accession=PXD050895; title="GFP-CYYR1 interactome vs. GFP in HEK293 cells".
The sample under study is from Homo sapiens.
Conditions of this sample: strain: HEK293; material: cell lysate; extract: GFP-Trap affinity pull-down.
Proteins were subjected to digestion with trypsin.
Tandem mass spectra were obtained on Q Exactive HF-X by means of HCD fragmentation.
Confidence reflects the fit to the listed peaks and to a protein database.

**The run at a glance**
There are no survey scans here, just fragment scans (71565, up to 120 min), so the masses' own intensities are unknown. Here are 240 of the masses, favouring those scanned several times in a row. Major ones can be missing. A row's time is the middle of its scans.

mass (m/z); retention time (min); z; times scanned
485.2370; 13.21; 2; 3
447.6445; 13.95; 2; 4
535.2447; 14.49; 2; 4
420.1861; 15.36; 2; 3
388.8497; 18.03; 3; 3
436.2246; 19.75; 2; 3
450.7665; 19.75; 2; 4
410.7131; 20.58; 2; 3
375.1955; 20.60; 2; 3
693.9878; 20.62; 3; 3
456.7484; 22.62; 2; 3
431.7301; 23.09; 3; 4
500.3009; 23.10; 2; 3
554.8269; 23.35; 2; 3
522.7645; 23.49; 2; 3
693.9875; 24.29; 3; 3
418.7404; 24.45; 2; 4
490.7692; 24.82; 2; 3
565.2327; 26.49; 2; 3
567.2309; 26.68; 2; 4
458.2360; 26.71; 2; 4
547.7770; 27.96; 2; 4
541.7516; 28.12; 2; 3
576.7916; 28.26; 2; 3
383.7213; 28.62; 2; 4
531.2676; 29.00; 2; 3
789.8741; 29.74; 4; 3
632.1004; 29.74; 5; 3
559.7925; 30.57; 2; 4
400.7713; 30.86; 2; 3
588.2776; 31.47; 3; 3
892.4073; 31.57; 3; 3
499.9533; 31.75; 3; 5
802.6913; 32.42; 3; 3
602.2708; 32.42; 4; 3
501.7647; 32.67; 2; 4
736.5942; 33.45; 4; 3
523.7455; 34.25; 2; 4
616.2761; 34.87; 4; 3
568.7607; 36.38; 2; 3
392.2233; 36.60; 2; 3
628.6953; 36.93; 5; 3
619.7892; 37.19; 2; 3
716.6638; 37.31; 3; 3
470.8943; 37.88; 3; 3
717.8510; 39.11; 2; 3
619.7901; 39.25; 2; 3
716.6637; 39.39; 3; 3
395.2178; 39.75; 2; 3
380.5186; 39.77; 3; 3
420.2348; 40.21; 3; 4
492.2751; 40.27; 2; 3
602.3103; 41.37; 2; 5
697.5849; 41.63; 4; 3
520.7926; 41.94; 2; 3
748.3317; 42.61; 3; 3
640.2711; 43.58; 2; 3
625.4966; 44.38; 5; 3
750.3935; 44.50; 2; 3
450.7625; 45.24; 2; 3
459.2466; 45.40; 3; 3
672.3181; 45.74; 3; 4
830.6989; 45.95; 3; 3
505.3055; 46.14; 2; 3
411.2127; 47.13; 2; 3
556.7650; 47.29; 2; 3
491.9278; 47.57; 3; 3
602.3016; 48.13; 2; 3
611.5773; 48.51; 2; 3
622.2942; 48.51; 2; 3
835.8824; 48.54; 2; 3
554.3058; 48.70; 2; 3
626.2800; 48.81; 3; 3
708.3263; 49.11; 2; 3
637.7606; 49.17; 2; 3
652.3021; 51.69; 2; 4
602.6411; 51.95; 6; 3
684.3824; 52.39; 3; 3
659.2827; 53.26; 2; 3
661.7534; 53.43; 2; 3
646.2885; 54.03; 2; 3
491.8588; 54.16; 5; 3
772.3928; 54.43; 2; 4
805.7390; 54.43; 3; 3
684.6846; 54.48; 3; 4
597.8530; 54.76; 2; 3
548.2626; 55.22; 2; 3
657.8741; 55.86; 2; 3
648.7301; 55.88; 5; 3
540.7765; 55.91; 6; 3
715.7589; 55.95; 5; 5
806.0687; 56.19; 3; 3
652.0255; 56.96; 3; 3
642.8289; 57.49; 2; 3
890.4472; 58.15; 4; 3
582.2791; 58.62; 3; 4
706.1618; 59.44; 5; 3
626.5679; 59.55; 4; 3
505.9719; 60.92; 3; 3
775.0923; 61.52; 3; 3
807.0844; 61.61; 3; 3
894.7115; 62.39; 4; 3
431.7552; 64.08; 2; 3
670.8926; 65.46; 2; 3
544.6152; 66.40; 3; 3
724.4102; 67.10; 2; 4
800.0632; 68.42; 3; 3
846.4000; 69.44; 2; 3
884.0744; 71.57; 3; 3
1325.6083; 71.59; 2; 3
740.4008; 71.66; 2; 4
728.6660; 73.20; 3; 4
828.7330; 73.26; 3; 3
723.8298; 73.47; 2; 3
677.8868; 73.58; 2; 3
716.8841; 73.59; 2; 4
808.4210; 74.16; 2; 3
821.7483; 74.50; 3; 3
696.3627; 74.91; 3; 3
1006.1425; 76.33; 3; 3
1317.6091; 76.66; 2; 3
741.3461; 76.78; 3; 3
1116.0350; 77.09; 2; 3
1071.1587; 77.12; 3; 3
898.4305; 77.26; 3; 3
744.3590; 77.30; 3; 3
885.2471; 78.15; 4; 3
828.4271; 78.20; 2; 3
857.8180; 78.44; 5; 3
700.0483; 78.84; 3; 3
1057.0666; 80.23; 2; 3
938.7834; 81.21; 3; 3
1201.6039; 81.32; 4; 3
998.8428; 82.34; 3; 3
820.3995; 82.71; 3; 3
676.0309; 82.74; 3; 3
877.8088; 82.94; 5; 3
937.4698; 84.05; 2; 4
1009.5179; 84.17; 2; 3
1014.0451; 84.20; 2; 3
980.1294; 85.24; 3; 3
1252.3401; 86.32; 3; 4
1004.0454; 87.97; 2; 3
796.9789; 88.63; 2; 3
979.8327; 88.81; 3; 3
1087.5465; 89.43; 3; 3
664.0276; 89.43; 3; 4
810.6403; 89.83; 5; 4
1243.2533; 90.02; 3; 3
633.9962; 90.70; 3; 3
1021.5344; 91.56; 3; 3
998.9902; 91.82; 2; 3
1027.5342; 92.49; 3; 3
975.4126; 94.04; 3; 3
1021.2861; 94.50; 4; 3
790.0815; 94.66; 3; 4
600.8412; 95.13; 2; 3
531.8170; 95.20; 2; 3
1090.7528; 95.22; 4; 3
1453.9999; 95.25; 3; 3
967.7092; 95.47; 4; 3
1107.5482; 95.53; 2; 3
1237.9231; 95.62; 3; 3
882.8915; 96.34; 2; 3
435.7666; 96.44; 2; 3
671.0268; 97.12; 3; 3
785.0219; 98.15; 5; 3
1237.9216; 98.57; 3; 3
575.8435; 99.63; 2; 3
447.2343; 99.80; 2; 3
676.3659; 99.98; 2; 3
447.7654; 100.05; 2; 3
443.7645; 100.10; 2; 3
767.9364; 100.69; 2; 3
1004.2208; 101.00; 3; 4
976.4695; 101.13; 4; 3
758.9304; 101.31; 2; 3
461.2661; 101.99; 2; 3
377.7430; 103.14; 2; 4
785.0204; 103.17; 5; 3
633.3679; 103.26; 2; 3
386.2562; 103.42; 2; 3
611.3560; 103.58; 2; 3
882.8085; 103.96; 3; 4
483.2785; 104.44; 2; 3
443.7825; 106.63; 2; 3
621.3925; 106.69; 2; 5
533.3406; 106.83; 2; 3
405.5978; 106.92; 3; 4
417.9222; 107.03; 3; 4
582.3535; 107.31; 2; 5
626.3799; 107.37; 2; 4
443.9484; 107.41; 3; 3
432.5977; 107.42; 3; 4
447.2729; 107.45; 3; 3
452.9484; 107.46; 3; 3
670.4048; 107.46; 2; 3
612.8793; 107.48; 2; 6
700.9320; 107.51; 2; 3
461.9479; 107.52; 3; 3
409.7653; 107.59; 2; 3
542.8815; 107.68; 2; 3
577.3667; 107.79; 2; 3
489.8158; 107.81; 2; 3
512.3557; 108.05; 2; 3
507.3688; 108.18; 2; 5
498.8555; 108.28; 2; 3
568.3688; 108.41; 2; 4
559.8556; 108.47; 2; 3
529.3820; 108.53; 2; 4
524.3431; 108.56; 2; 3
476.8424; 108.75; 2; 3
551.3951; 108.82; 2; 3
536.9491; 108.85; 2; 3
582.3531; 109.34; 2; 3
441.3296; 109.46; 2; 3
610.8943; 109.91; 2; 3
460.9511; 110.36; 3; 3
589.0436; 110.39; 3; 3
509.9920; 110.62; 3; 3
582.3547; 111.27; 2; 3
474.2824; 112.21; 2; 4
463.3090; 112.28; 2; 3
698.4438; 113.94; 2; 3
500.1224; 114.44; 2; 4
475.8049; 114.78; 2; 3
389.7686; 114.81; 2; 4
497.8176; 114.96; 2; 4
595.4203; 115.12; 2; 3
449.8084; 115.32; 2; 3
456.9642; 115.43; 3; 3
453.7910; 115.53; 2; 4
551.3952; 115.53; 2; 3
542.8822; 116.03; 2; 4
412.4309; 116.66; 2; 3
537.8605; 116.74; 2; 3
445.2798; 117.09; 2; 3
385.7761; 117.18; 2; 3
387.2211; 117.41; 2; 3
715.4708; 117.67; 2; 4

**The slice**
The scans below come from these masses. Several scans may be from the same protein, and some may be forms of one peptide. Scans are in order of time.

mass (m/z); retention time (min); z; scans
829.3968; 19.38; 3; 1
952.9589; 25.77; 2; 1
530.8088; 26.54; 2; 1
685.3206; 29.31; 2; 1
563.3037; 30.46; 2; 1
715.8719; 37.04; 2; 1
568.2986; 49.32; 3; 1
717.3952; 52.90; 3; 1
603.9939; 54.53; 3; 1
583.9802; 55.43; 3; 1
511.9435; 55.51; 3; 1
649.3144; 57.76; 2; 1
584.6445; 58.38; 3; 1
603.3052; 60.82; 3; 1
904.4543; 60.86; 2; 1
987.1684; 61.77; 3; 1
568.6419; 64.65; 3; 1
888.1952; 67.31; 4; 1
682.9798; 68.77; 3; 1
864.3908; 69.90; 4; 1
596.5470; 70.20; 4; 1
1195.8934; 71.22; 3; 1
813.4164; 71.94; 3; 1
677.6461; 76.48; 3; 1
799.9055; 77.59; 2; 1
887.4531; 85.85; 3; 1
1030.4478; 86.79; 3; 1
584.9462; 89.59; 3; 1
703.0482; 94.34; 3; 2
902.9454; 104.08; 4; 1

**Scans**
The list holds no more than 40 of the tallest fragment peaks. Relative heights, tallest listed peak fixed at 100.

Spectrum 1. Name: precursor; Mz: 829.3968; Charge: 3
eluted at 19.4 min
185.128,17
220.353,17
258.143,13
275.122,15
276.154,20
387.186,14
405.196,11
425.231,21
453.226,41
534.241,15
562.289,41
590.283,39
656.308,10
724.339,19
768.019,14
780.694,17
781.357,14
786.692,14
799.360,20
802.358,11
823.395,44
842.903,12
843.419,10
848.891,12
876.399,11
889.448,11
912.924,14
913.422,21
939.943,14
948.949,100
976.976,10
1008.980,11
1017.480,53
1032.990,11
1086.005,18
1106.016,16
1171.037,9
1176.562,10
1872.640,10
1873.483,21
Fragment annotation: b2 = 185.128, y2-H2O = 258.143, int(HH) = 275.122, y2 = 276.154, y3-H2O = 387.186, y3 = 405.196, a4 = 425.231, b4 = 453.226, y4 = 534.241, a5 = 562.289, b5 = 590.283, y19³⁺ = 724.339, y20³⁺ = 768.019, b15²⁺ = 799.360, b7 = 802.358, p-H2O³⁺ = 823.395, y15²⁺ = 842.903, b16²⁺ = 848.891, y7 = 889.448, b17²⁺ = 912.924, b17²⁺+i = 913.422, y17-H2O²⁺ = 939.943, y17²⁺ = 948.949, b18²⁺ = 976.976, y18²⁺ = 1017.480, b19-NH3²⁺ = 1032.990, y19²⁺ = 1086.005, b20²⁺ = 1106.016, y10 = 1176.562
Proposed peptide: ALMHHPDRHSGASAEVQKEEEK [secure]
From: DnaJ homolog subfamily C member 7 (DNAJC7, Q99615)

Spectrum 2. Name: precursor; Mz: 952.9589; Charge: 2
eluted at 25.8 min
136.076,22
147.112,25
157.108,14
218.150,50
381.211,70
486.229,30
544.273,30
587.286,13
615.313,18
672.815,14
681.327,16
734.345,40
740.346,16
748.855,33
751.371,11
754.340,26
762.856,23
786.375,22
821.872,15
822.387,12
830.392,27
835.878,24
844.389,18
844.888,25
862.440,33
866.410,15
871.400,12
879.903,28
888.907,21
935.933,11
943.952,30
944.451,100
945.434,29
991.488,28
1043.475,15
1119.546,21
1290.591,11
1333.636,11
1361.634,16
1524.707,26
Fragment annotation: imm(Y) = 136.076, y1 = 147.112, y2 = 218.150, y3 = 381.211, b4 = 486.229, y4 = 544.273, b5 = 587.286, y5 = 615.313, b12-NH3²⁺ = 672.815, b12²⁺ = 681.327, b6 = 734.345, b13-NH3²⁺ = 754.340, b13²⁺ = 762.856, y7 = 786.375, b14-NH3²⁺ = 835.878, b14²⁺ = 844.389, b14²⁺+i = 844.888, b7 = 862.440, b15-NH3²⁺ = 871.400, b15²⁺ = 879.903, p-H2O²⁺ = 943.952, p-NH3²⁺ = 944.451, b8 = 991.488, y9 = 1043.475, b9 = 1119.546, b11 = 1290.591, b12 = 1361.634, b13 = 1524.707
Proposed peptide: REAETFKEQGNAYYAK [secure]
From: DnaJ homolog subfamily C member 7 (DNAJC7, Q99615)

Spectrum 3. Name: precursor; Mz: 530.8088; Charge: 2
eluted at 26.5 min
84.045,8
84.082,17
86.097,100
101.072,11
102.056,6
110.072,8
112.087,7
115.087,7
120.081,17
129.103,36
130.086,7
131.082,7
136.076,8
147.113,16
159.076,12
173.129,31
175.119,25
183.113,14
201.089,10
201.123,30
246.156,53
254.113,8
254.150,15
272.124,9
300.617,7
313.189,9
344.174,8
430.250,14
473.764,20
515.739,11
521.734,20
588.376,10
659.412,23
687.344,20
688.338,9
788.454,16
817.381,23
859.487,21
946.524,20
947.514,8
Fragment annotation: imm(E-H2O) = 84.045, imm(K-NH3) = 84.082, imm(L/I) = 86.097, imm(E) = 102.056, y1-H2O = 129.103, y1-NH3 = 130.086, int(SA-CO) = 131.082, y1 = 147.113, int(SA) = 159.076, a2 = 173.129, b2-H2O = 183.113, int(AE) = 201.089, b2 = 201.123, int(AEA-H2O) = 254.113, b3-H2O = 254.150, int(AEA) = 272.124, y8²⁺ = 430.250, y9²⁺ = 473.764, y5 = 588.376, y6 = 659.412, y7 = 788.454, y8 = 859.487, y9 = 946.524
Proposed peptide: LSAEAAEKLK with an M+1 precursor [probable]
From: DNA replication licensing factor MCM5 (MCM5, P33992)

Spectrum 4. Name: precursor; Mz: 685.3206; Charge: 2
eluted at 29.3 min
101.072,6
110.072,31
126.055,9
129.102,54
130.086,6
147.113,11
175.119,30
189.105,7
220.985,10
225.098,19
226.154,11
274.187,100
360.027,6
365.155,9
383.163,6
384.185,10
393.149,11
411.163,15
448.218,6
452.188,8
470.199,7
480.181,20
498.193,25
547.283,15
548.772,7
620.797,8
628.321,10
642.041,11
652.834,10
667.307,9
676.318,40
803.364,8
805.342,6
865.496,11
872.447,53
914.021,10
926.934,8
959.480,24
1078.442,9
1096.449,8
Fragment annotation: imm(H) = 110.072, y1 = 175.119, int(SH) = 225.098, y2 = 274.187, b4-H2O = 393.149, b4 = 411.163, a5 = 470.199, b5-H2O = 480.181, b5 = 498.193, y5 = 547.283, y10²⁺ = 548.772, y12²⁺ = 620.797, p-H2O²⁺ = 676.318, b8-H2O = 805.342, y8 = 872.447, y9 = 959.480, b11-H2O = 1078.442, b11 = 1096.449
Proposed peptide: EGSHSPLDSADVR [secure]
From: G-protein-signaling modulator 1 (GPSM1, Q86YR5)

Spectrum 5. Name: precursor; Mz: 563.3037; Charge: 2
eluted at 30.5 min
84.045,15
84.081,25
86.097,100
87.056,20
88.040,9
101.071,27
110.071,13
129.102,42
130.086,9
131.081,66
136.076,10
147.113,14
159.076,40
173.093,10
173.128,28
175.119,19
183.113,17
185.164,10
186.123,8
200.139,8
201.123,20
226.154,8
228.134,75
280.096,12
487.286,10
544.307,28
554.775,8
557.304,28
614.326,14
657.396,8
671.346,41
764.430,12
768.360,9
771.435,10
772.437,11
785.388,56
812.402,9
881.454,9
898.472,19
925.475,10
Fragment annotation: imm(L/I) = 86.097, imm(N) = 87.056, a2 = 101.071, y1 = 175.119, a3 = 200.139, b3 = 228.134, y5 = 557.304, y6 = 614.326, y7 = 671.346, y8-NH3 = 768.360, y8 = 785.388, y9-NH3 = 881.454, y9 = 898.472
Proposed peptide: GAVLNGGPPSTR [secure]
From: E3 ubiquitin-protein ligase RNF220 (RNF220, Q5VTB9)
Probable co-eluting peptide: SATGKEVLQNLGPKDK [z=3] - y1 = 147.113, b2 = 159.076, y4 = 487.286, y5 = 544.307, y6 = 657.396, y7 = 771.435

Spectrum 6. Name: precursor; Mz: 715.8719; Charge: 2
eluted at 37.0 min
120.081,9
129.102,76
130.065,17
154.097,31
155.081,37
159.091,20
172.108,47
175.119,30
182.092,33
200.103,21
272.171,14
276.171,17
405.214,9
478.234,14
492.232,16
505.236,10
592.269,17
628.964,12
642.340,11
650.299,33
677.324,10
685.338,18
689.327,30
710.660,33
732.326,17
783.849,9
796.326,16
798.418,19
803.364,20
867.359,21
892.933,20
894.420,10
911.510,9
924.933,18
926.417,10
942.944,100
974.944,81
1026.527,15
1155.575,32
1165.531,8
Fragment annotation: imm(F) = 120.081, y1 = 175.119, y2 = 272.171, b2 = 276.171, b3 = 405.214, y11²⁺ = 642.340, y6 = 685.338, y7 = 798.418, y8 = 911.510, y9 = 1026.527, y10 = 1155.575
Proposed peptide: FKEDLLNNGQPR [secure]
From: Palladin (PALLD, Q8WX93)

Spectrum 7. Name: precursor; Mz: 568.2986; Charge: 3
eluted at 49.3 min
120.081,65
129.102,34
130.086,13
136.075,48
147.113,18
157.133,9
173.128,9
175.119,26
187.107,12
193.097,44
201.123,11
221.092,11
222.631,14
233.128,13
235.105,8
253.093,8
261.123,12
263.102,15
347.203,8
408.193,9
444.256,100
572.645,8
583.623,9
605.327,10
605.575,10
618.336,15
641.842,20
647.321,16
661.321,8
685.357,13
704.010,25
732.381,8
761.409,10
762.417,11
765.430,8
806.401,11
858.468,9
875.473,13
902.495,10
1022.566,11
Fragment annotation: imm(F) = 120.081, y1-H2O = 129.102, y1-NH3 = 130.086, imm(Y) = 136.075, y1 = 147.113, a2 = 193.097, b2 = 221.092, int(PYF) = 408.193, y11²⁺ = 641.842, y12²⁺ = 685.357, y8-NH3 = 858.468, y9 = 1022.566
Proposed peptide: GYISPYFINTSKGQK [probable]
From: 60 kDa heat shock protein, mitochondrial (HSPD1, P10809)

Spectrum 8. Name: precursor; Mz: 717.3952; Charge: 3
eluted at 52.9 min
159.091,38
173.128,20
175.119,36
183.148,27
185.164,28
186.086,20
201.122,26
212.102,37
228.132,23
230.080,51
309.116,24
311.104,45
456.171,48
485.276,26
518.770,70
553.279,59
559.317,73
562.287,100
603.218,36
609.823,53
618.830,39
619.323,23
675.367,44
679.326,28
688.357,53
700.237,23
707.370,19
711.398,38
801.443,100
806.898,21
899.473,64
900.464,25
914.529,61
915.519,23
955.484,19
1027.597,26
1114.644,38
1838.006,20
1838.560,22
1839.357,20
Fragment annotation: int(SL-CO) = 173.128, y1 = 175.119, int(SL) = 201.122, b9²⁺ = 518.770, b10-H2O²⁺ = 553.279, y5 = 559.317, b10²⁺ = 562.287, b11-H2O²⁺ = 609.823, b11²⁺ = 618.830, b12²⁺ = 675.367, y6 = 688.357, p-H2O³⁺ = 711.398, y7 = 801.443, b8 = 899.473, y8 = 914.529, y10 = 1114.644
Proposed peptide: MLVRENGVHSLIIEPVTSR [probable]
From: Palladin (PALLD, Q8WX93)

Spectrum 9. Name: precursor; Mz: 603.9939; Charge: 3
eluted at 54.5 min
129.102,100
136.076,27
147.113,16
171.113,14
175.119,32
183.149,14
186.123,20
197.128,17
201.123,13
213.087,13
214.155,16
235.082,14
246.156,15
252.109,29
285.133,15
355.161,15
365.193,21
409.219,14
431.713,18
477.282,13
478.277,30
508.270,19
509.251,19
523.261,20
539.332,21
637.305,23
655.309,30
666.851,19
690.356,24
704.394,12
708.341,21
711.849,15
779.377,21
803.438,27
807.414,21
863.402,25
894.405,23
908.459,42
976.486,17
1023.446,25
Fragment annotation: y1-H2O = 129.102, y1 = 147.113, b2-NH3 = 235.082, b2 = 252.109, b3 = 365.193, y4 = 477.282, b4 = 478.277, y12²⁺ = 666.851, b6 = 690.356, b7 = 803.438, y7 = 807.414, y8 = 908.459
Proposed peptide: NHLLPDIVTCVQSSRK [secure]
From: Cancer-related nucleoside-triphosphatase (NTPCR, Q9BSD7)
Probable co-eluting peptide: QLFHPEQLITGKEDAANNYAR [z=4] - y1 = 175.119, y2 = 246.156, y3 = 409.219, y4 = 523.261, y5 = 637.305, y6 = 708.341, y7 = 779.377, y8 = 894.405, y9 = 1023.446

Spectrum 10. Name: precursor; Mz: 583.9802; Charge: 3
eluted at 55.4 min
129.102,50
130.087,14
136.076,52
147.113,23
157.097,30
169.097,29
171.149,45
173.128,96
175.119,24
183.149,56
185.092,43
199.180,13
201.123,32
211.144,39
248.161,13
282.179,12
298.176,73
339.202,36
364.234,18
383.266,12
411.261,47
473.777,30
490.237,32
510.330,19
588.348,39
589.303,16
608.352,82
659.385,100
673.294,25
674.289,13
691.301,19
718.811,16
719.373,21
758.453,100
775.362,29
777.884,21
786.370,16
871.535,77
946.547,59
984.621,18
Fragment annotation: y1-H2O = 129.102, y1-NH3 = 130.087, imm(Y) = 136.076, y1 = 147.113, int(PAL) = 282.179, int(PLQ) = 339.202, y9²⁺ = 473.777, y6 = 608.352, b7-H2O = 673.294, b7 = 691.301, y9 = 946.547
Proposed peptide: QGSYSPALPLQPLGGHK [probable]
From: Uncharacterized protein C15orf39 (C15orf39, Q6ZRI6)
Probable co-eluting peptide: SPILVATAVAAR [z=2] - y1 = 175.119, b2 = 185.092, b3 = 298.176, b4 = 411.261, b5 = 510.330, y6 = 588.348, y7 = 659.385, y8 = 758.453, y9 = 871.535, y10 = 984.621

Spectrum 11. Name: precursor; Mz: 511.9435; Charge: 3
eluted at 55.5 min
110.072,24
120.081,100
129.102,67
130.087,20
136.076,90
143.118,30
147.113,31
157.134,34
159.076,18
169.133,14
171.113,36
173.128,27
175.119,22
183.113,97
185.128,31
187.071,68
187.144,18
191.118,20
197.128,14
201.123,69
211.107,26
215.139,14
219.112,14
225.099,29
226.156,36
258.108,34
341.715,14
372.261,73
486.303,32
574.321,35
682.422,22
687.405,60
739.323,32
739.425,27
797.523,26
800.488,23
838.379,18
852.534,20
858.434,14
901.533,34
Fragment annotation: imm(F) = 120.081, y1-H2O = 129.102, y1-NH3 = 130.087, y1 = 147.113, a2 = 201.123, b2-H2O = 211.107, int(GEA) = 258.108, y3 = 372.261, y5 = 574.321, y6 = 687.405, y7 = 800.488, y8 = 901.533
Proposed peptide: EVGEAFTILSDPKK [probable]
From: DnaJ homolog subfamily C member 7 (DNAJC7, Q99615)

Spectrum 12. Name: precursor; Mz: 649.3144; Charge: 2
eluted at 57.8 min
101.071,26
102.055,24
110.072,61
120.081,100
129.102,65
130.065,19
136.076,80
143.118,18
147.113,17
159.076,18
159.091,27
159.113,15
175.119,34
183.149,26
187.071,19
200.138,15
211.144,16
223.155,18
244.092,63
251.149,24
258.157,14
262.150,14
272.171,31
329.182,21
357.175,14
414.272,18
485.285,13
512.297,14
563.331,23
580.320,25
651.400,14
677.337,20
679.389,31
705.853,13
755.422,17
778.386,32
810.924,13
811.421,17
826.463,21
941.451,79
Fragment annotation: imm(Y) = 136.076, a2 = 159.076, y1 = 175.119, b2 = 187.071, b3 = 244.092, a4 = 329.182, b4 = 357.175, y6 = 677.337, y7 = 778.386, y8 = 941.451
Proposed peptide: DAGIYTCIATNR [secure]
From: Palladin (PALLD, Q8WX93)

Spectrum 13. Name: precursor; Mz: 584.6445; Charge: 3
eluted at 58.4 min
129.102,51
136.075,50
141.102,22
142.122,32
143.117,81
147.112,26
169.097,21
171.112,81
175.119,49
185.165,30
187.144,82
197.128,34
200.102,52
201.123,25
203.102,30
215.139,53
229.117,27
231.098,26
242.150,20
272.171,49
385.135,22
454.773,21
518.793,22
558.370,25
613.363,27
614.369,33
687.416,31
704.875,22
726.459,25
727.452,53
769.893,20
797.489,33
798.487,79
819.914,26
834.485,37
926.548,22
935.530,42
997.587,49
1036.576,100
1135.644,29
Fragment annotation: y1 = 175.119, a2 = 187.144, b2-H2O = 197.128, b2 = 215.139, y9²⁺ = 518.793, y5 = 558.370, y6 = 687.416, y13²⁺ = 704.875, y15²⁺ = 819.914, y7 = 834.485, y8 = 935.530, y9 = 1036.576, y10 = 1135.644
Proposed peptide: ITEDSAVTTFEALKAR [secure]
From: E3 ubiquitin-protein ligase RNF220 (RNF220, Q5VTB9)

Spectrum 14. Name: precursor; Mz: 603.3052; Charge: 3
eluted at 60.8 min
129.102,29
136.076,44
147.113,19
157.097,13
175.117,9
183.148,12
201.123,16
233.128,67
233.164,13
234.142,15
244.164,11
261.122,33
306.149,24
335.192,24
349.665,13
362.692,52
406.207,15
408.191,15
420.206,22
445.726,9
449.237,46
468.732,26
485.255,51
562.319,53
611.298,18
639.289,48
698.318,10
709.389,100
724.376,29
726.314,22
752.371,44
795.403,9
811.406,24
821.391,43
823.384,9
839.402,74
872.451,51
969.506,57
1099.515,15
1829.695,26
Fragment annotation: y1-H2O = 129.102, imm(Y) = 136.076, y1 = 147.113, int(IS) = 201.123, int(PY-CO) = 233.128, y2 = 234.142, int(PY) = 261.122, y3 = 335.192, int(PYF) = 408.191, b7²⁺ = 420.206, y4 = 449.237, b8²⁺ = 468.732, y8²⁺ = 485.255, y5 = 562.319, a5 = 611.298, b5 = 639.289, y6 = 709.389, a6 = 724.376, b6 = 752.371, a7 = 811.406, b7-H2O = 821.391, b7 = 839.402, y7 = 872.451, y8 = 969.506, b9 = 1099.515
Proposed peptide: FDRGYISPYFINTSK [secure]
From: 60 kDa heat shock protein, mitochondrial (HSPD1, P10809)

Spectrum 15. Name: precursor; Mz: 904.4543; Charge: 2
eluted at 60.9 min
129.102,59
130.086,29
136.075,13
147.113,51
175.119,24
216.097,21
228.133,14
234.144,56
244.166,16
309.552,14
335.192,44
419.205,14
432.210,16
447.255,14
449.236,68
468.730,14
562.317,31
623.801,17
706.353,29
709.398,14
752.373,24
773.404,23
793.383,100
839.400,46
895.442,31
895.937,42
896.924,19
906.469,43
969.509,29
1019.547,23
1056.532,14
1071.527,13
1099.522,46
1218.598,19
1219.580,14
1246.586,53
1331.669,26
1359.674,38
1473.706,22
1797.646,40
Same neutral mass as scan 14, in a different charge state and at about the same time. Shared peaks include that scan's b9, y1, y2, y3, y4, y5, y6 and y8.
Fragment annotation: y1-H2O = 129.102, y1-NH3 = 130.086, imm(Y) = 136.075, y1 = 147.113, int(NT) = 216.097, int(IN) = 228.133, y2 = 234.144, y3 = 335.192, b3 = 419.205, y4-NH3 = 432.210, y4 = 449.236, b8²⁺ = 468.730, y5 = 562.317, b10²⁺ = 623.801, y6 = 709.398, b6 = 752.373, y13²⁺ = 773.404, b7 = 839.400, p-H2O²⁺ = 895.442, p-NH3²⁺ = 895.937, y8 = 969.509, y9 = 1056.532, a9 = 1071.527, b9 = 1099.522, a10 = 1218.598, b10 = 1246.586, a11 = 1331.669, b11 = 1359.674, b12 = 1473.706
Proposed peptide: FDRGYISPYFINTSK [secure]
From: 60 kDa heat shock protein, mitochondrial (HSPD1, P10809)

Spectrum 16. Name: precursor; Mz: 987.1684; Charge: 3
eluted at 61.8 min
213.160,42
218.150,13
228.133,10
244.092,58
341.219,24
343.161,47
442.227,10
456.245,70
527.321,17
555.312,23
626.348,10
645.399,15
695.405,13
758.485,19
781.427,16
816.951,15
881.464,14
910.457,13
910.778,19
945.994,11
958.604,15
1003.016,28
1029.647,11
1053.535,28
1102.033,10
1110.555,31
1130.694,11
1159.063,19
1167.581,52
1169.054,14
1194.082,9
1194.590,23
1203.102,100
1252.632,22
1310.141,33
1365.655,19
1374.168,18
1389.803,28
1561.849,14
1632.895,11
Fragment annotation: b2 = 213.160, y2 = 218.150, int(VQ) = 228.133, int(QD) = 244.092, b3 = 341.219, int(VQD) = 343.161, int(VQDV) = 442.227, b4 = 456.245, a5 = 527.321, b5 = 555.312, b6 = 626.348, y6 = 645.399, y14²⁺ = 695.405, y7 = 758.485, y16²⁺ = 781.427, y17²⁺ = 816.951, y18²⁺ = 881.464, y19²⁺ = 945.994, y9 = 958.604, y20²⁺ = 1003.016, y10 = 1029.647, y21²⁺ = 1053.535, y22-NH3²⁺ = 1102.033, y22²⁺ = 1110.555, y11 = 1130.694, y23-NH3²⁺ = 1159.063, y23²⁺ = 1167.581, y24-H2O²⁺ = 1194.082, y24-NH3²⁺ = 1194.590, y24²⁺ = 1203.102, y25²⁺ = 1252.632, y26²⁺ = 1310.141, y27-NH3²⁺ = 1365.655, y27²⁺ = 1374.168, y14 = 1389.803, y16 = 1561.849, y17 = 1632.895
Proposed peptide: LVQDVANNTNEEAGDGTTTATVLARSIAK [secure]
From: 60 kDa heat shock protein, mitochondrial (HSPD1, P10809)

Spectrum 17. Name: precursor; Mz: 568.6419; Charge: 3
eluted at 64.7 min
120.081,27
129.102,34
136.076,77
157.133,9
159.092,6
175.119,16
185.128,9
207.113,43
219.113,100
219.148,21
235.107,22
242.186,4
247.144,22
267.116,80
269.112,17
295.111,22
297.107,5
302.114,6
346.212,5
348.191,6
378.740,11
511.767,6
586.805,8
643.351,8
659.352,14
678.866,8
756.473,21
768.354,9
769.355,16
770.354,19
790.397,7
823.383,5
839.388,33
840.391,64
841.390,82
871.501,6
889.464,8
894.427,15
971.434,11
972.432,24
Fragment annotation: imm(F) = 120.081, imm(W) = 159.092, y1 = 175.119, a2 = 207.113, b2 = 235.107, b3 = 348.191, y6²⁺ = 378.740, y9²⁺ = 586.805, y10²⁺ = 643.351, y11²⁺ = 678.866, y6 = 756.473, y7 = 871.501
Proposed peptide: SFLALDWDPDLKKR [secure]
From: Ubiquitin carboxyl-terminal hydrolase 15 (USP15, Q9Y4E8)
Probable co-eluting peptide: VFVMPNGMLK [z=2] - b2 = 247.144, b3 = 346.212, y6 = 659.352, y7 = 790.397, y8 = 889.464

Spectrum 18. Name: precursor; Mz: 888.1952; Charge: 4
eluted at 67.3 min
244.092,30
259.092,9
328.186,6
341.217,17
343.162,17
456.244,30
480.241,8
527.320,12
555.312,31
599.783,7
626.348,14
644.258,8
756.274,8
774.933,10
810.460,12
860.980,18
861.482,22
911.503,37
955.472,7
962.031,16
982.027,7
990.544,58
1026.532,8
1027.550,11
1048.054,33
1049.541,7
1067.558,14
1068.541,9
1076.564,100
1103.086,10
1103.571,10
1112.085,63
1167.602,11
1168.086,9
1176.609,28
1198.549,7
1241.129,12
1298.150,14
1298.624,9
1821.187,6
Relative to scan 16, the neutral mass is about 590.27 Da heavier. The peaks in common include that scan's b3, b4, b5 and b6. Shifted by that mass, divided by the ion's charge: that scan's y14²⁺ to 990.544 (y19²⁺ here), y16²⁺ to 1076.564 (y21²⁺ here), y17²⁺ to 1112.085 (y22²⁺ here), y18²⁺ to 1176.609 (y23²⁺ here), y19²⁺ to 1241.129 (y24²⁺ here).
Fragment annotation: int(QD) = 244.092, int(EE) = 259.092, b3 = 341.217, int(VQD) = 343.162, b4 = 456.244, y4 = 480.241, a5 = 527.320, b5 = 555.312, b6 = 626.348, y14²⁺ = 774.933, y15²⁺ = 810.460, y16²⁺ = 860.980, y16²⁺+i = 861.482, y17²⁺ = 911.503, b9 = 955.472, y18²⁺ = 962.031, y19-NH3²⁺ = 982.027, y19²⁺ = 990.544, y20²⁺ = 1048.054, y21-H2O²⁺ = 1067.558, y21²⁺ = 1076.564, y22-H2O²⁺ = 1103.086, y22-NH3²⁺ = 1103.571, y22²⁺ = 1112.085, y23-H2O²⁺ = 1167.602, y23-NH3²⁺ = 1168.086, y23²⁺ = 1176.609, b11 = 1198.549, y24²⁺ = 1241.129, y25²⁺ = 1298.150
Proposed peptide: LVQDVANNTNEEAGDGTTTATVLARSIAKEGFEK [secure]
From: 60 kDa heat shock protein, mitochondrial (HSPD1, P10809)

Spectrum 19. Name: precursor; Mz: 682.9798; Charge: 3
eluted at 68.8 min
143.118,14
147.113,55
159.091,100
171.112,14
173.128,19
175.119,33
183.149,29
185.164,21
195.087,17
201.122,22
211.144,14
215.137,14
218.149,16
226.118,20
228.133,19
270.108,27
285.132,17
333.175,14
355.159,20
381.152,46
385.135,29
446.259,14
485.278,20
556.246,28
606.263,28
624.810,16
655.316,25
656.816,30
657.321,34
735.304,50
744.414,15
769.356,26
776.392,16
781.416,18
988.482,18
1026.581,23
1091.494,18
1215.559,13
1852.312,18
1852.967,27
Fragment annotation: y1 = 147.113, b2 = 195.087, int(PGD) = 270.108, int(EPQ) = 355.159, b4 = 381.152, int(PGDD) = 385.135, b6 = 606.263, y11²⁺ = 656.816, y11²⁺+i = 657.321, b7 = 735.304, y6 = 781.416, y10 = 1215.559
Proposed peptide: GHGEPQEPGDDFFNM(ox)LIK [probable]
From: G-protein-signaling modulator 1 (GPSM1, Q86YR5)

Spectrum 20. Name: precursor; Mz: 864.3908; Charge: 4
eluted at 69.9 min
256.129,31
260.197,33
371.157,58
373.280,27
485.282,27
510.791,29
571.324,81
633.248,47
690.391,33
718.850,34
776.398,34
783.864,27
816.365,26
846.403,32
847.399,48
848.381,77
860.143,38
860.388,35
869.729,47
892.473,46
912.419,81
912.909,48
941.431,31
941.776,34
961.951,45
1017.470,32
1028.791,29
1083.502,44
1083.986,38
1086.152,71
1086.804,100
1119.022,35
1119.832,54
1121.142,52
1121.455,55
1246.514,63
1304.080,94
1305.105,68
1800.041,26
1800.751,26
Fragment annotation: b3 = 256.129, y2 = 260.197, b4 = 371.157, y3 = 373.280, y9²⁺ = 510.791, b6 = 633.248, y6 = 690.391, y13²⁺ = 718.850, b15²⁺ = 816.365, b8 = 848.381, p-NH3⁴⁺ = 860.143, p-NH3⁴⁺+i = 860.388, y23³⁺ = 869.729, y8 = 892.473, y16²⁺ = 912.419, y25³⁺ = 941.431, y17²⁺ = 961.951, y18-NH3²⁺ = 1017.470, y27³⁺ = 1028.791, y19²⁺ = 1083.502, y29³⁺ = 1086.152, y20²⁺ = 1119.022, y30³⁺ = 1119.832, y23²⁺ = 1304.080
Proposed peptide: PTGDFDSKPSWADQVEEEGEDDKCVTSELLK [secure]
From: Eukaryotic translation initiation factor 3 subunit G (EIF3G, O75821)

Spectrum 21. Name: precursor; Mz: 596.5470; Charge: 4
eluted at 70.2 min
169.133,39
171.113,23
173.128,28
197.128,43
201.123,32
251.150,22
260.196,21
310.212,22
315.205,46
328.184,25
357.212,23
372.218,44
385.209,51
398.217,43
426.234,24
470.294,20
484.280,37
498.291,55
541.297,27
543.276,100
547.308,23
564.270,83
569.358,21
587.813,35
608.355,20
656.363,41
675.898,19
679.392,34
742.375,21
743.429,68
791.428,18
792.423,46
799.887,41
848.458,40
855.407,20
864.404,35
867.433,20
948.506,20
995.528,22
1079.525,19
Fragment annotation: y2 = 260.196, b3 = 357.212, b5 = 543.276, b6 = 656.363, y13²⁺ = 742.375, y14²⁺ = 799.887, y15-H2O²⁺ = 855.407, y15²⁺ = 864.404, y8 = 995.528
Proposed peptide: KLDDAIEDCTNAVKLDDTYIK [probable]
From: DnaJ homolog subfamily C member 7 (DNAJC7, Q99615)

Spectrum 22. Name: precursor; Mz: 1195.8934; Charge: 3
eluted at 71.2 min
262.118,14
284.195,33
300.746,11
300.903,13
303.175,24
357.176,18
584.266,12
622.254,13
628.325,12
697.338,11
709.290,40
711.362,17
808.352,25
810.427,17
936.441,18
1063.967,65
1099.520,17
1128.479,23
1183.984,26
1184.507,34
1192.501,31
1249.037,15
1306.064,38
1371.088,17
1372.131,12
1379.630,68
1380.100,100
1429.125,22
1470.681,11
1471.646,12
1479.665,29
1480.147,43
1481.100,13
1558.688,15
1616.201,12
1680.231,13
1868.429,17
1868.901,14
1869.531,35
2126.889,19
Fragment annotation: int(FN) = 262.118, b3 = 284.195, y2 = 303.175, y5 = 622.254, b7 = 628.325, y6 = 709.290, b8-H2O = 711.362, y7 = 808.352, b9-H2O = 810.427, y8 = 936.441, y18²⁺ = 1063.967, y9 = 1099.520, y19²⁺ = 1128.479, y20-NH3²⁺ = 1183.984, y20²⁺ = 1192.501, y21²⁺ = 1249.037, y22²⁺ = 1306.064, y23-NH3²⁺ = 1371.088, y23²⁺ = 1379.630, y24²⁺ = 1429.125, y12 = 1470.681, y25²⁺ = 1479.665, y27²⁺ = 1558.688, y28²⁺ = 1616.201, y30²⁺ = 1680.231, y18 = 2126.889
Proposed peptide: LLGADSATVFNIQEPEEETANQEYKVSSCEQR [secure]
From: Palladin (PALLD, Q8WX93)

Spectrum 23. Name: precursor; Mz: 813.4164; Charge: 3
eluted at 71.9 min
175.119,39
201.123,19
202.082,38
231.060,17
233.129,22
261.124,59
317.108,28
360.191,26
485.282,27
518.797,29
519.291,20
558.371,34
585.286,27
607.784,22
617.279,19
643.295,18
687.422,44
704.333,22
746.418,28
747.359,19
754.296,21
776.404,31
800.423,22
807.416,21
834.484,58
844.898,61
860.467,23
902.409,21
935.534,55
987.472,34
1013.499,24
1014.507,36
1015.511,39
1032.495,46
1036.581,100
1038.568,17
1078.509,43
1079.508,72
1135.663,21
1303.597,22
Against scan 13, the neutral mass is about 686.32 Da heavier. Recurring here: scan 13's y1, y5, y6, y7, y8, y9, y9²⁺ and y10.
Fragment annotation: y1 = 175.119, int(VT) = 201.123, b2 = 202.082, b3 = 317.108, y9²⁺ = 518.797, y5 = 558.371, b11-H2O²⁺ = 607.784, b12-H2O²⁺ = 643.295, y6 = 687.422, b7 = 800.423, p-H2O³⁺ = 807.416, y7 = 834.484, y8 = 935.534, y9 = 1036.581, y10 = 1135.663, b12 = 1303.597
Proposed peptide: NSDIEKITEDSAVTTFEALKAR [probable]
From: E3 ubiquitin-protein ligase RNF220 (RNF220, Q5VTB9)

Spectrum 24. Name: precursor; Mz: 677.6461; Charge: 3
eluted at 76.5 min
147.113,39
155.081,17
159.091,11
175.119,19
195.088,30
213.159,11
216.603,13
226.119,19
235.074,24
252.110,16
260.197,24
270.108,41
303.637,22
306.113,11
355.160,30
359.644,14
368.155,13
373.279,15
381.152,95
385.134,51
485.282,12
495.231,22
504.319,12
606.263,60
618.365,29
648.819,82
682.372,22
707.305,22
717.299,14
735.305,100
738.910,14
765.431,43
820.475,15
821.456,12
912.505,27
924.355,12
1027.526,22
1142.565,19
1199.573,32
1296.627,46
Against scan 19, the neutral mass is about 16.00 Da lighter. The peaks in common include that scan's b2, b4, b6, b7 and y1. Moved by the same mass, divided by the ion's charge: scan 19's y6 to 765.431, y10 to 1199.573, y11²⁺ to 648.819.
Fragment annotation: y1 = 147.113, int(PG) = 155.081, b2 = 195.088, int(PQ) = 226.119, b3 = 252.110, y2 = 260.197, int(PGD) = 270.108, b6²⁺ = 303.637, int(EPQ) = 355.160, b7-NH3²⁺ = 359.644, b7²⁺ = 368.155, y3 = 373.279, b4 = 381.152, int(PGDD) = 385.134, y4 = 504.319, b6 = 606.263, y5 = 618.365, y11²⁺ = 648.819, a7 = 707.305, b7-H2O = 717.299, b7 = 735.305, y6 = 765.431, y7 = 912.505, y8 = 1027.526, y9 = 1142.565, y10 = 1199.573, y11 = 1296.627
Proposed peptide: GHGEPQEPGDDFFNMLIK [secure]
From: G-protein-signaling modulator 1 (GPSM1, Q86YR5)

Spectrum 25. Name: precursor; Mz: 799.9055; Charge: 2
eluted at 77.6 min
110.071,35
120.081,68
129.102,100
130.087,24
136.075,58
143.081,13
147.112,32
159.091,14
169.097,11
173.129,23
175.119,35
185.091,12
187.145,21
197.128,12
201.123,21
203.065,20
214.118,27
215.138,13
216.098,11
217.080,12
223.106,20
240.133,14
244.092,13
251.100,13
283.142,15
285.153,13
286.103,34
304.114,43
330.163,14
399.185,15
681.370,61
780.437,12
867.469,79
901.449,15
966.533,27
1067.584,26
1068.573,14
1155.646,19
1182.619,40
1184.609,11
Fragment annotation: imm(F) = 120.081, imm(Y) = 136.075, int(TV-CO) = 173.129, y1 = 175.119, int(TI-CO) = 187.145, int(VP) = 197.128, int(TV) = 201.123, b2 = 203.065, int(TI) = 215.138, int(DT) = 217.080, b3-H2O = 286.103, b3 = 304.114, int(DTI) = 330.163, b4-H2O = 399.185, y5 = 681.370, y6 = 780.437, y7 = 867.469, y8 = 966.533, y9 = 1067.584, y10 = 1182.619
Proposed peptide: SDTIDTVSVPYVFR [secure]
From: DNA-directed RNA polymerase I subunit RPA2 (POLR1B, Q9H9Y6)

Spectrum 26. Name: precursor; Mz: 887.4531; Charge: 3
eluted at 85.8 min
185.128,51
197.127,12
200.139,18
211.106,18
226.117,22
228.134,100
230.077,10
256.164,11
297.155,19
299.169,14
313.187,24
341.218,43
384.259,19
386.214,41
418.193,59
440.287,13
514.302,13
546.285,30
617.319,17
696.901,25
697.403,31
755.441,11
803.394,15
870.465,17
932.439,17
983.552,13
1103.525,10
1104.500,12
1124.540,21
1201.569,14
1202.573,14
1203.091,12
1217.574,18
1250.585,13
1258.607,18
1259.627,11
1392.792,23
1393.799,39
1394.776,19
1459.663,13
Fragment annotation: b2 = 185.128, int(AGV) = 228.134, b3 = 256.164, b4 = 313.187, int(IAGV) = 341.218, y4 = 418.193, y5 = 546.285, y6 = 617.319, y7 = 803.394, y8 = 932.439, y22²⁺ = 1203.091, y11 = 1259.627
Proposed peptide: AIAGVSGFGYDHLILN(deam)VEWAKPSTN [uncertain]; AIAGVSGFGYDHLILNVEWAKPSTN with an M+1 precursor [outside chance]
The 1 Da shift has two readings: isotope or deamidation.
From: Eukaryotic translation initiation factor 3 subunit G (EIF3G, O75821)

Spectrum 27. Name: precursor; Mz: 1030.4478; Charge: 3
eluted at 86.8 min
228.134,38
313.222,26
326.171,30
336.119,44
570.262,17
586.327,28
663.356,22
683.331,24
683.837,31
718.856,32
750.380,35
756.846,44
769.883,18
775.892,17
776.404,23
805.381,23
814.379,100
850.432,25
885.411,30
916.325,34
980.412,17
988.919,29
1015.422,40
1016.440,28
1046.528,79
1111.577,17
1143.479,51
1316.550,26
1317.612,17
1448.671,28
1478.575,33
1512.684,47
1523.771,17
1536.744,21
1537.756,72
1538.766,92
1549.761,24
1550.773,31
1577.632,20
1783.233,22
Fragment annotation: int(PVE) = 326.171, int(YGD) = 336.119, y4 = 570.262, y6-CH4SO = 750.380, y13²⁺ = 756.846, y6 = 814.379, y7 = 885.411, b10 = 1015.422, y8 = 1016.440, b11 = 1143.479, y11 = 1316.550, b14 = 1478.575, y13 = 1512.684, b15 = 1577.632
Proposed peptide: SPVDESGDEVQYGDVPVENGMAPFFEM(ox)K [probable]
From: Palladin (PALLD, Q8WX93)

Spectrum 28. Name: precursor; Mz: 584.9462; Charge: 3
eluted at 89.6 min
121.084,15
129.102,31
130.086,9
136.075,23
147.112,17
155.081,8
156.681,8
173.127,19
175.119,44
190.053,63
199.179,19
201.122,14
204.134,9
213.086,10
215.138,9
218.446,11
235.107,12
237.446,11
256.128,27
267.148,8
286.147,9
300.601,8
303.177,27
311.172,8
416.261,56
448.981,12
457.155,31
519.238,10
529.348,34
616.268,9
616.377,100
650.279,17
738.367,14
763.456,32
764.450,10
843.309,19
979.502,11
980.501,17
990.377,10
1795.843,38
Fragment annotation: b2 = 155.081, int(SL-CO) = 173.127, y1 = 175.119, int(SL) = 201.122, int(PD) = 213.086, int(FS) = 235.107, b3 = 256.128, y2-NH3 = 286.147, y2 = 303.177, y3 = 416.261, int(PDED) = 457.155, y4 = 529.348, y5 = 616.377, b9 = 990.377
Proposed peptide: GPTMPDEDFFSLIQR [secure]
From: G-protein-signaling modulator 1 (GPSM1, Q86YR5)

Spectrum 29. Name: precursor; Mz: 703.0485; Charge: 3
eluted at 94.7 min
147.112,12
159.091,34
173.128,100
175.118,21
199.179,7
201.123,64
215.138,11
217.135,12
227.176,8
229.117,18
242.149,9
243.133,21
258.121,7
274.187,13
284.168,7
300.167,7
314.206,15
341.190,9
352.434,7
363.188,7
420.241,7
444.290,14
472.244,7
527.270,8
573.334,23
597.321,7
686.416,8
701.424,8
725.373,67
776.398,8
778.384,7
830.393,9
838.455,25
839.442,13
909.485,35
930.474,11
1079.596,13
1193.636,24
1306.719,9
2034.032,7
Fragment annotation: y1 = 147.112, imm(W) = 159.091, a2 = 173.128, int(LL-CO) = 199.179, b2 = 201.123, int(LE-CO) = 215.138, int(LL) = 227.176, int(GLA) = 242.149, int(LE) = 243.133, int(AW) = 258.121, y2 = 284.168, int(WL) = 300.167, b3 = 314.206, y3 = 341.190, y6²⁺ = 363.188, y4 = 527.270, y11²⁺ = 597.321, y6 = 725.373, y7 = 838.455, y8 = 909.485, y10 = 1079.596, y11 = 1193.636, y12 = 1306.719
Proposed peptide: SLLETAWLNGLALPTWGHK [secure]
From: Uncharacterized protein C15orf39 (C15orf39, Q6ZRI6)

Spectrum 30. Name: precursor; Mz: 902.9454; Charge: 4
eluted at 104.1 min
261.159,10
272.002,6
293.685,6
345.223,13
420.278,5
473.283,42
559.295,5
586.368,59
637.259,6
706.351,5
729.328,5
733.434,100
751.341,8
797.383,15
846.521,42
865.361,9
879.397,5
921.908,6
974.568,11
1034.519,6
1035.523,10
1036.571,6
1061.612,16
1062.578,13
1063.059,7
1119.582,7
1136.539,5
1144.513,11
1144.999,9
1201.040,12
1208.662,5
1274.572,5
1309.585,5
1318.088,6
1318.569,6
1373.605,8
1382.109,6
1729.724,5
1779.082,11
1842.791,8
Fragment annotation: int(LF) = 261.159, y5²⁺ = 293.685, y3 = 345.223, y4 = 473.283, y5 = 586.368, y6 = 733.434, y7 = 846.521, y8 = 974.568, y9 = 1061.612, b22²⁺ = 1144.513, b23²⁺ = 1201.040, y10 = 1208.662, b24²⁺ = 1274.572, b25-NH3²⁺ = 1309.585, b25²⁺ = 1318.088, b26-NH3²⁺ = 1373.605, b26²⁺ = 1382.109
Proposed peptide: NAD(-h2o)CSSGPGQRVCVIDEIGKM(ox)ELFSQLFIQAVR [outside chance]; NADCSSGPGQRVCVID(-h2o)EIGKM(ox)ELFSQLFIQAVR [outside chance]; NADCSSGPGQRVCVIDEIGKM(ox)E(-h2o)LFSQLFIQAVR [outside chance]; NADCSSGPGQRVCVIDE(-h2o)IGKM(ox)ELFSQLFIQAVR [outside chance]
These differ only in where the modification sits.
From: Cancer-related nucleoside-triphosphatase (NTPCR, Q9BSD7), if the peptide is right

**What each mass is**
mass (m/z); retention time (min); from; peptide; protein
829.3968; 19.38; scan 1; ALMHHPDRHSGASAEVQKEEEK; DNAJC7
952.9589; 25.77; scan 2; REAETFKEQGNAYYAK; DNAJC7
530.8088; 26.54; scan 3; LSAEAAEKLK with an M+1 precursor; MCM5
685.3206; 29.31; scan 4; EGSHSPLDSADVR; GPSM1
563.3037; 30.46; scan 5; GAVLNGGPPSTR; RNF220
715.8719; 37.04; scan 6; FKEDLLNNGQPR; PALLD
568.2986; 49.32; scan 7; GYISPYFINTSKGQK; HSPD1
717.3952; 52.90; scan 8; MLVRENGVHSLIIEPVTSR; PALLD
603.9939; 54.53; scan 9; NHLLPDIVTCVQSSRK; NTPCR
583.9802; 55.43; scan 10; QGSYSPALPLQPLGGHK; C15orf39
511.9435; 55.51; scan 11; EVGEAFTILSDPKK; DNAJC7
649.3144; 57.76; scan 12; DAGIYTCIATNR; PALLD
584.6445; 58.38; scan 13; ITEDSAVTTFEALKAR; RNF220
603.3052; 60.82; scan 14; FDRGYISPYFINTSK; HSPD1
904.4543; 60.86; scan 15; FDRGYISPYFINTSK; HSPD1
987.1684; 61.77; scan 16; LVQDVANNTNEEAGDGTTTATVLARSIAK; HSPD1
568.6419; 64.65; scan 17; SFLALDWDPDLKKR; USP15
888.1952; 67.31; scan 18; LVQDVANNTNEEAGDGTTTATVLARSIAKEGFEK; HSPD1
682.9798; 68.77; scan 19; GHGEPQEPGDDFFNM(ox)LIK; GPSM1
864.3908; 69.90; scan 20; PTGDFDSKPSWADQVEEEGEDDKCVTSELLK; EIF3G
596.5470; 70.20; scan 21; KLDDAIEDCTNAVKLDDTYIK; DNAJC7
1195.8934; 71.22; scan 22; LLGADSATVFNIQEPEEETANQEYKVSSCEQR; PALLD
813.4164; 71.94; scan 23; NSDIEKITEDSAVTTFEALKAR; RNF220
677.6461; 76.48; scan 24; GHGEPQEPGDDFFNMLIK; GPSM1
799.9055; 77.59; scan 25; SDTIDTVSVPYVFR; POLR1B
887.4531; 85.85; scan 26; AIAGVSGFGYDHLILN(deam)VEWAKPSTN (uncertain); EIF3G
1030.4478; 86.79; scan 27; SPVDESGDEVQYGDVPVENGMAPFFEM(ox)K; PALLD
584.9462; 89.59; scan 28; GPTMPDEDFFSLIQR; GPSM1
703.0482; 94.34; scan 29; SLLETAWLNGLALPTWGHK; C15orf39
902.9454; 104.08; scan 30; NAD(-h2o)CSSGPGQRVCVIDEIGKM(ox)ELFSQLFIQAVR (only a guess); NTPCR, if the peptide is right

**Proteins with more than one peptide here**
- Scans 1, 2, 11 and 21: 4 peptides of DnaJ homolog subfamily C member 7 (DNAJC7, Q99615). These scans cover residues 26-41, 309-329, 405-426 and 430-443 of its 494 residues.
- Scans 4, 19, 24 and 28: 3 peptides of G-protein-signaling modulator 1 (GPSM1, Q86YR5). These scans cover residues 467-479, 588-605 and 625-639 of its 675 residues.
- Scans 5, 13 and 23: 3 peptides of E3 ubiquitin-protein ligase RNF220 (RNF220, Q5VTB9). These scans cover residues 433-444 and 477-498 of its 566 residues.
- Scans 6, 8, 12, 22 and 27: 5 peptides of Palladin (PALLD, Q8WX93). These scans cover residues 914-925, 936-967, 979-1006 and 1183-1213 of its 1383 residues.
- Scans 7, 14, 15, 16 and 18: 4 peptides of 60 kDa heat shock protein, mitochondrial (HSPD1, P10809). These scans cover residues 97-130 and 219-236 of its 573 residues.
- Scans 10 and 29: 2 peptides of Uncharacterized protein C15orf39 (C15orf39, Q6ZRI6). These scans cover residues 295-311 and 1008-1026 of its 1047 residues.
- Scans 20 and 26: 2 peptides of Eukaryotic translation initiation factor 3 subunit G (EIF3G, O75821). These scans cover residues 2-32 and 296-320 of its 320 residues.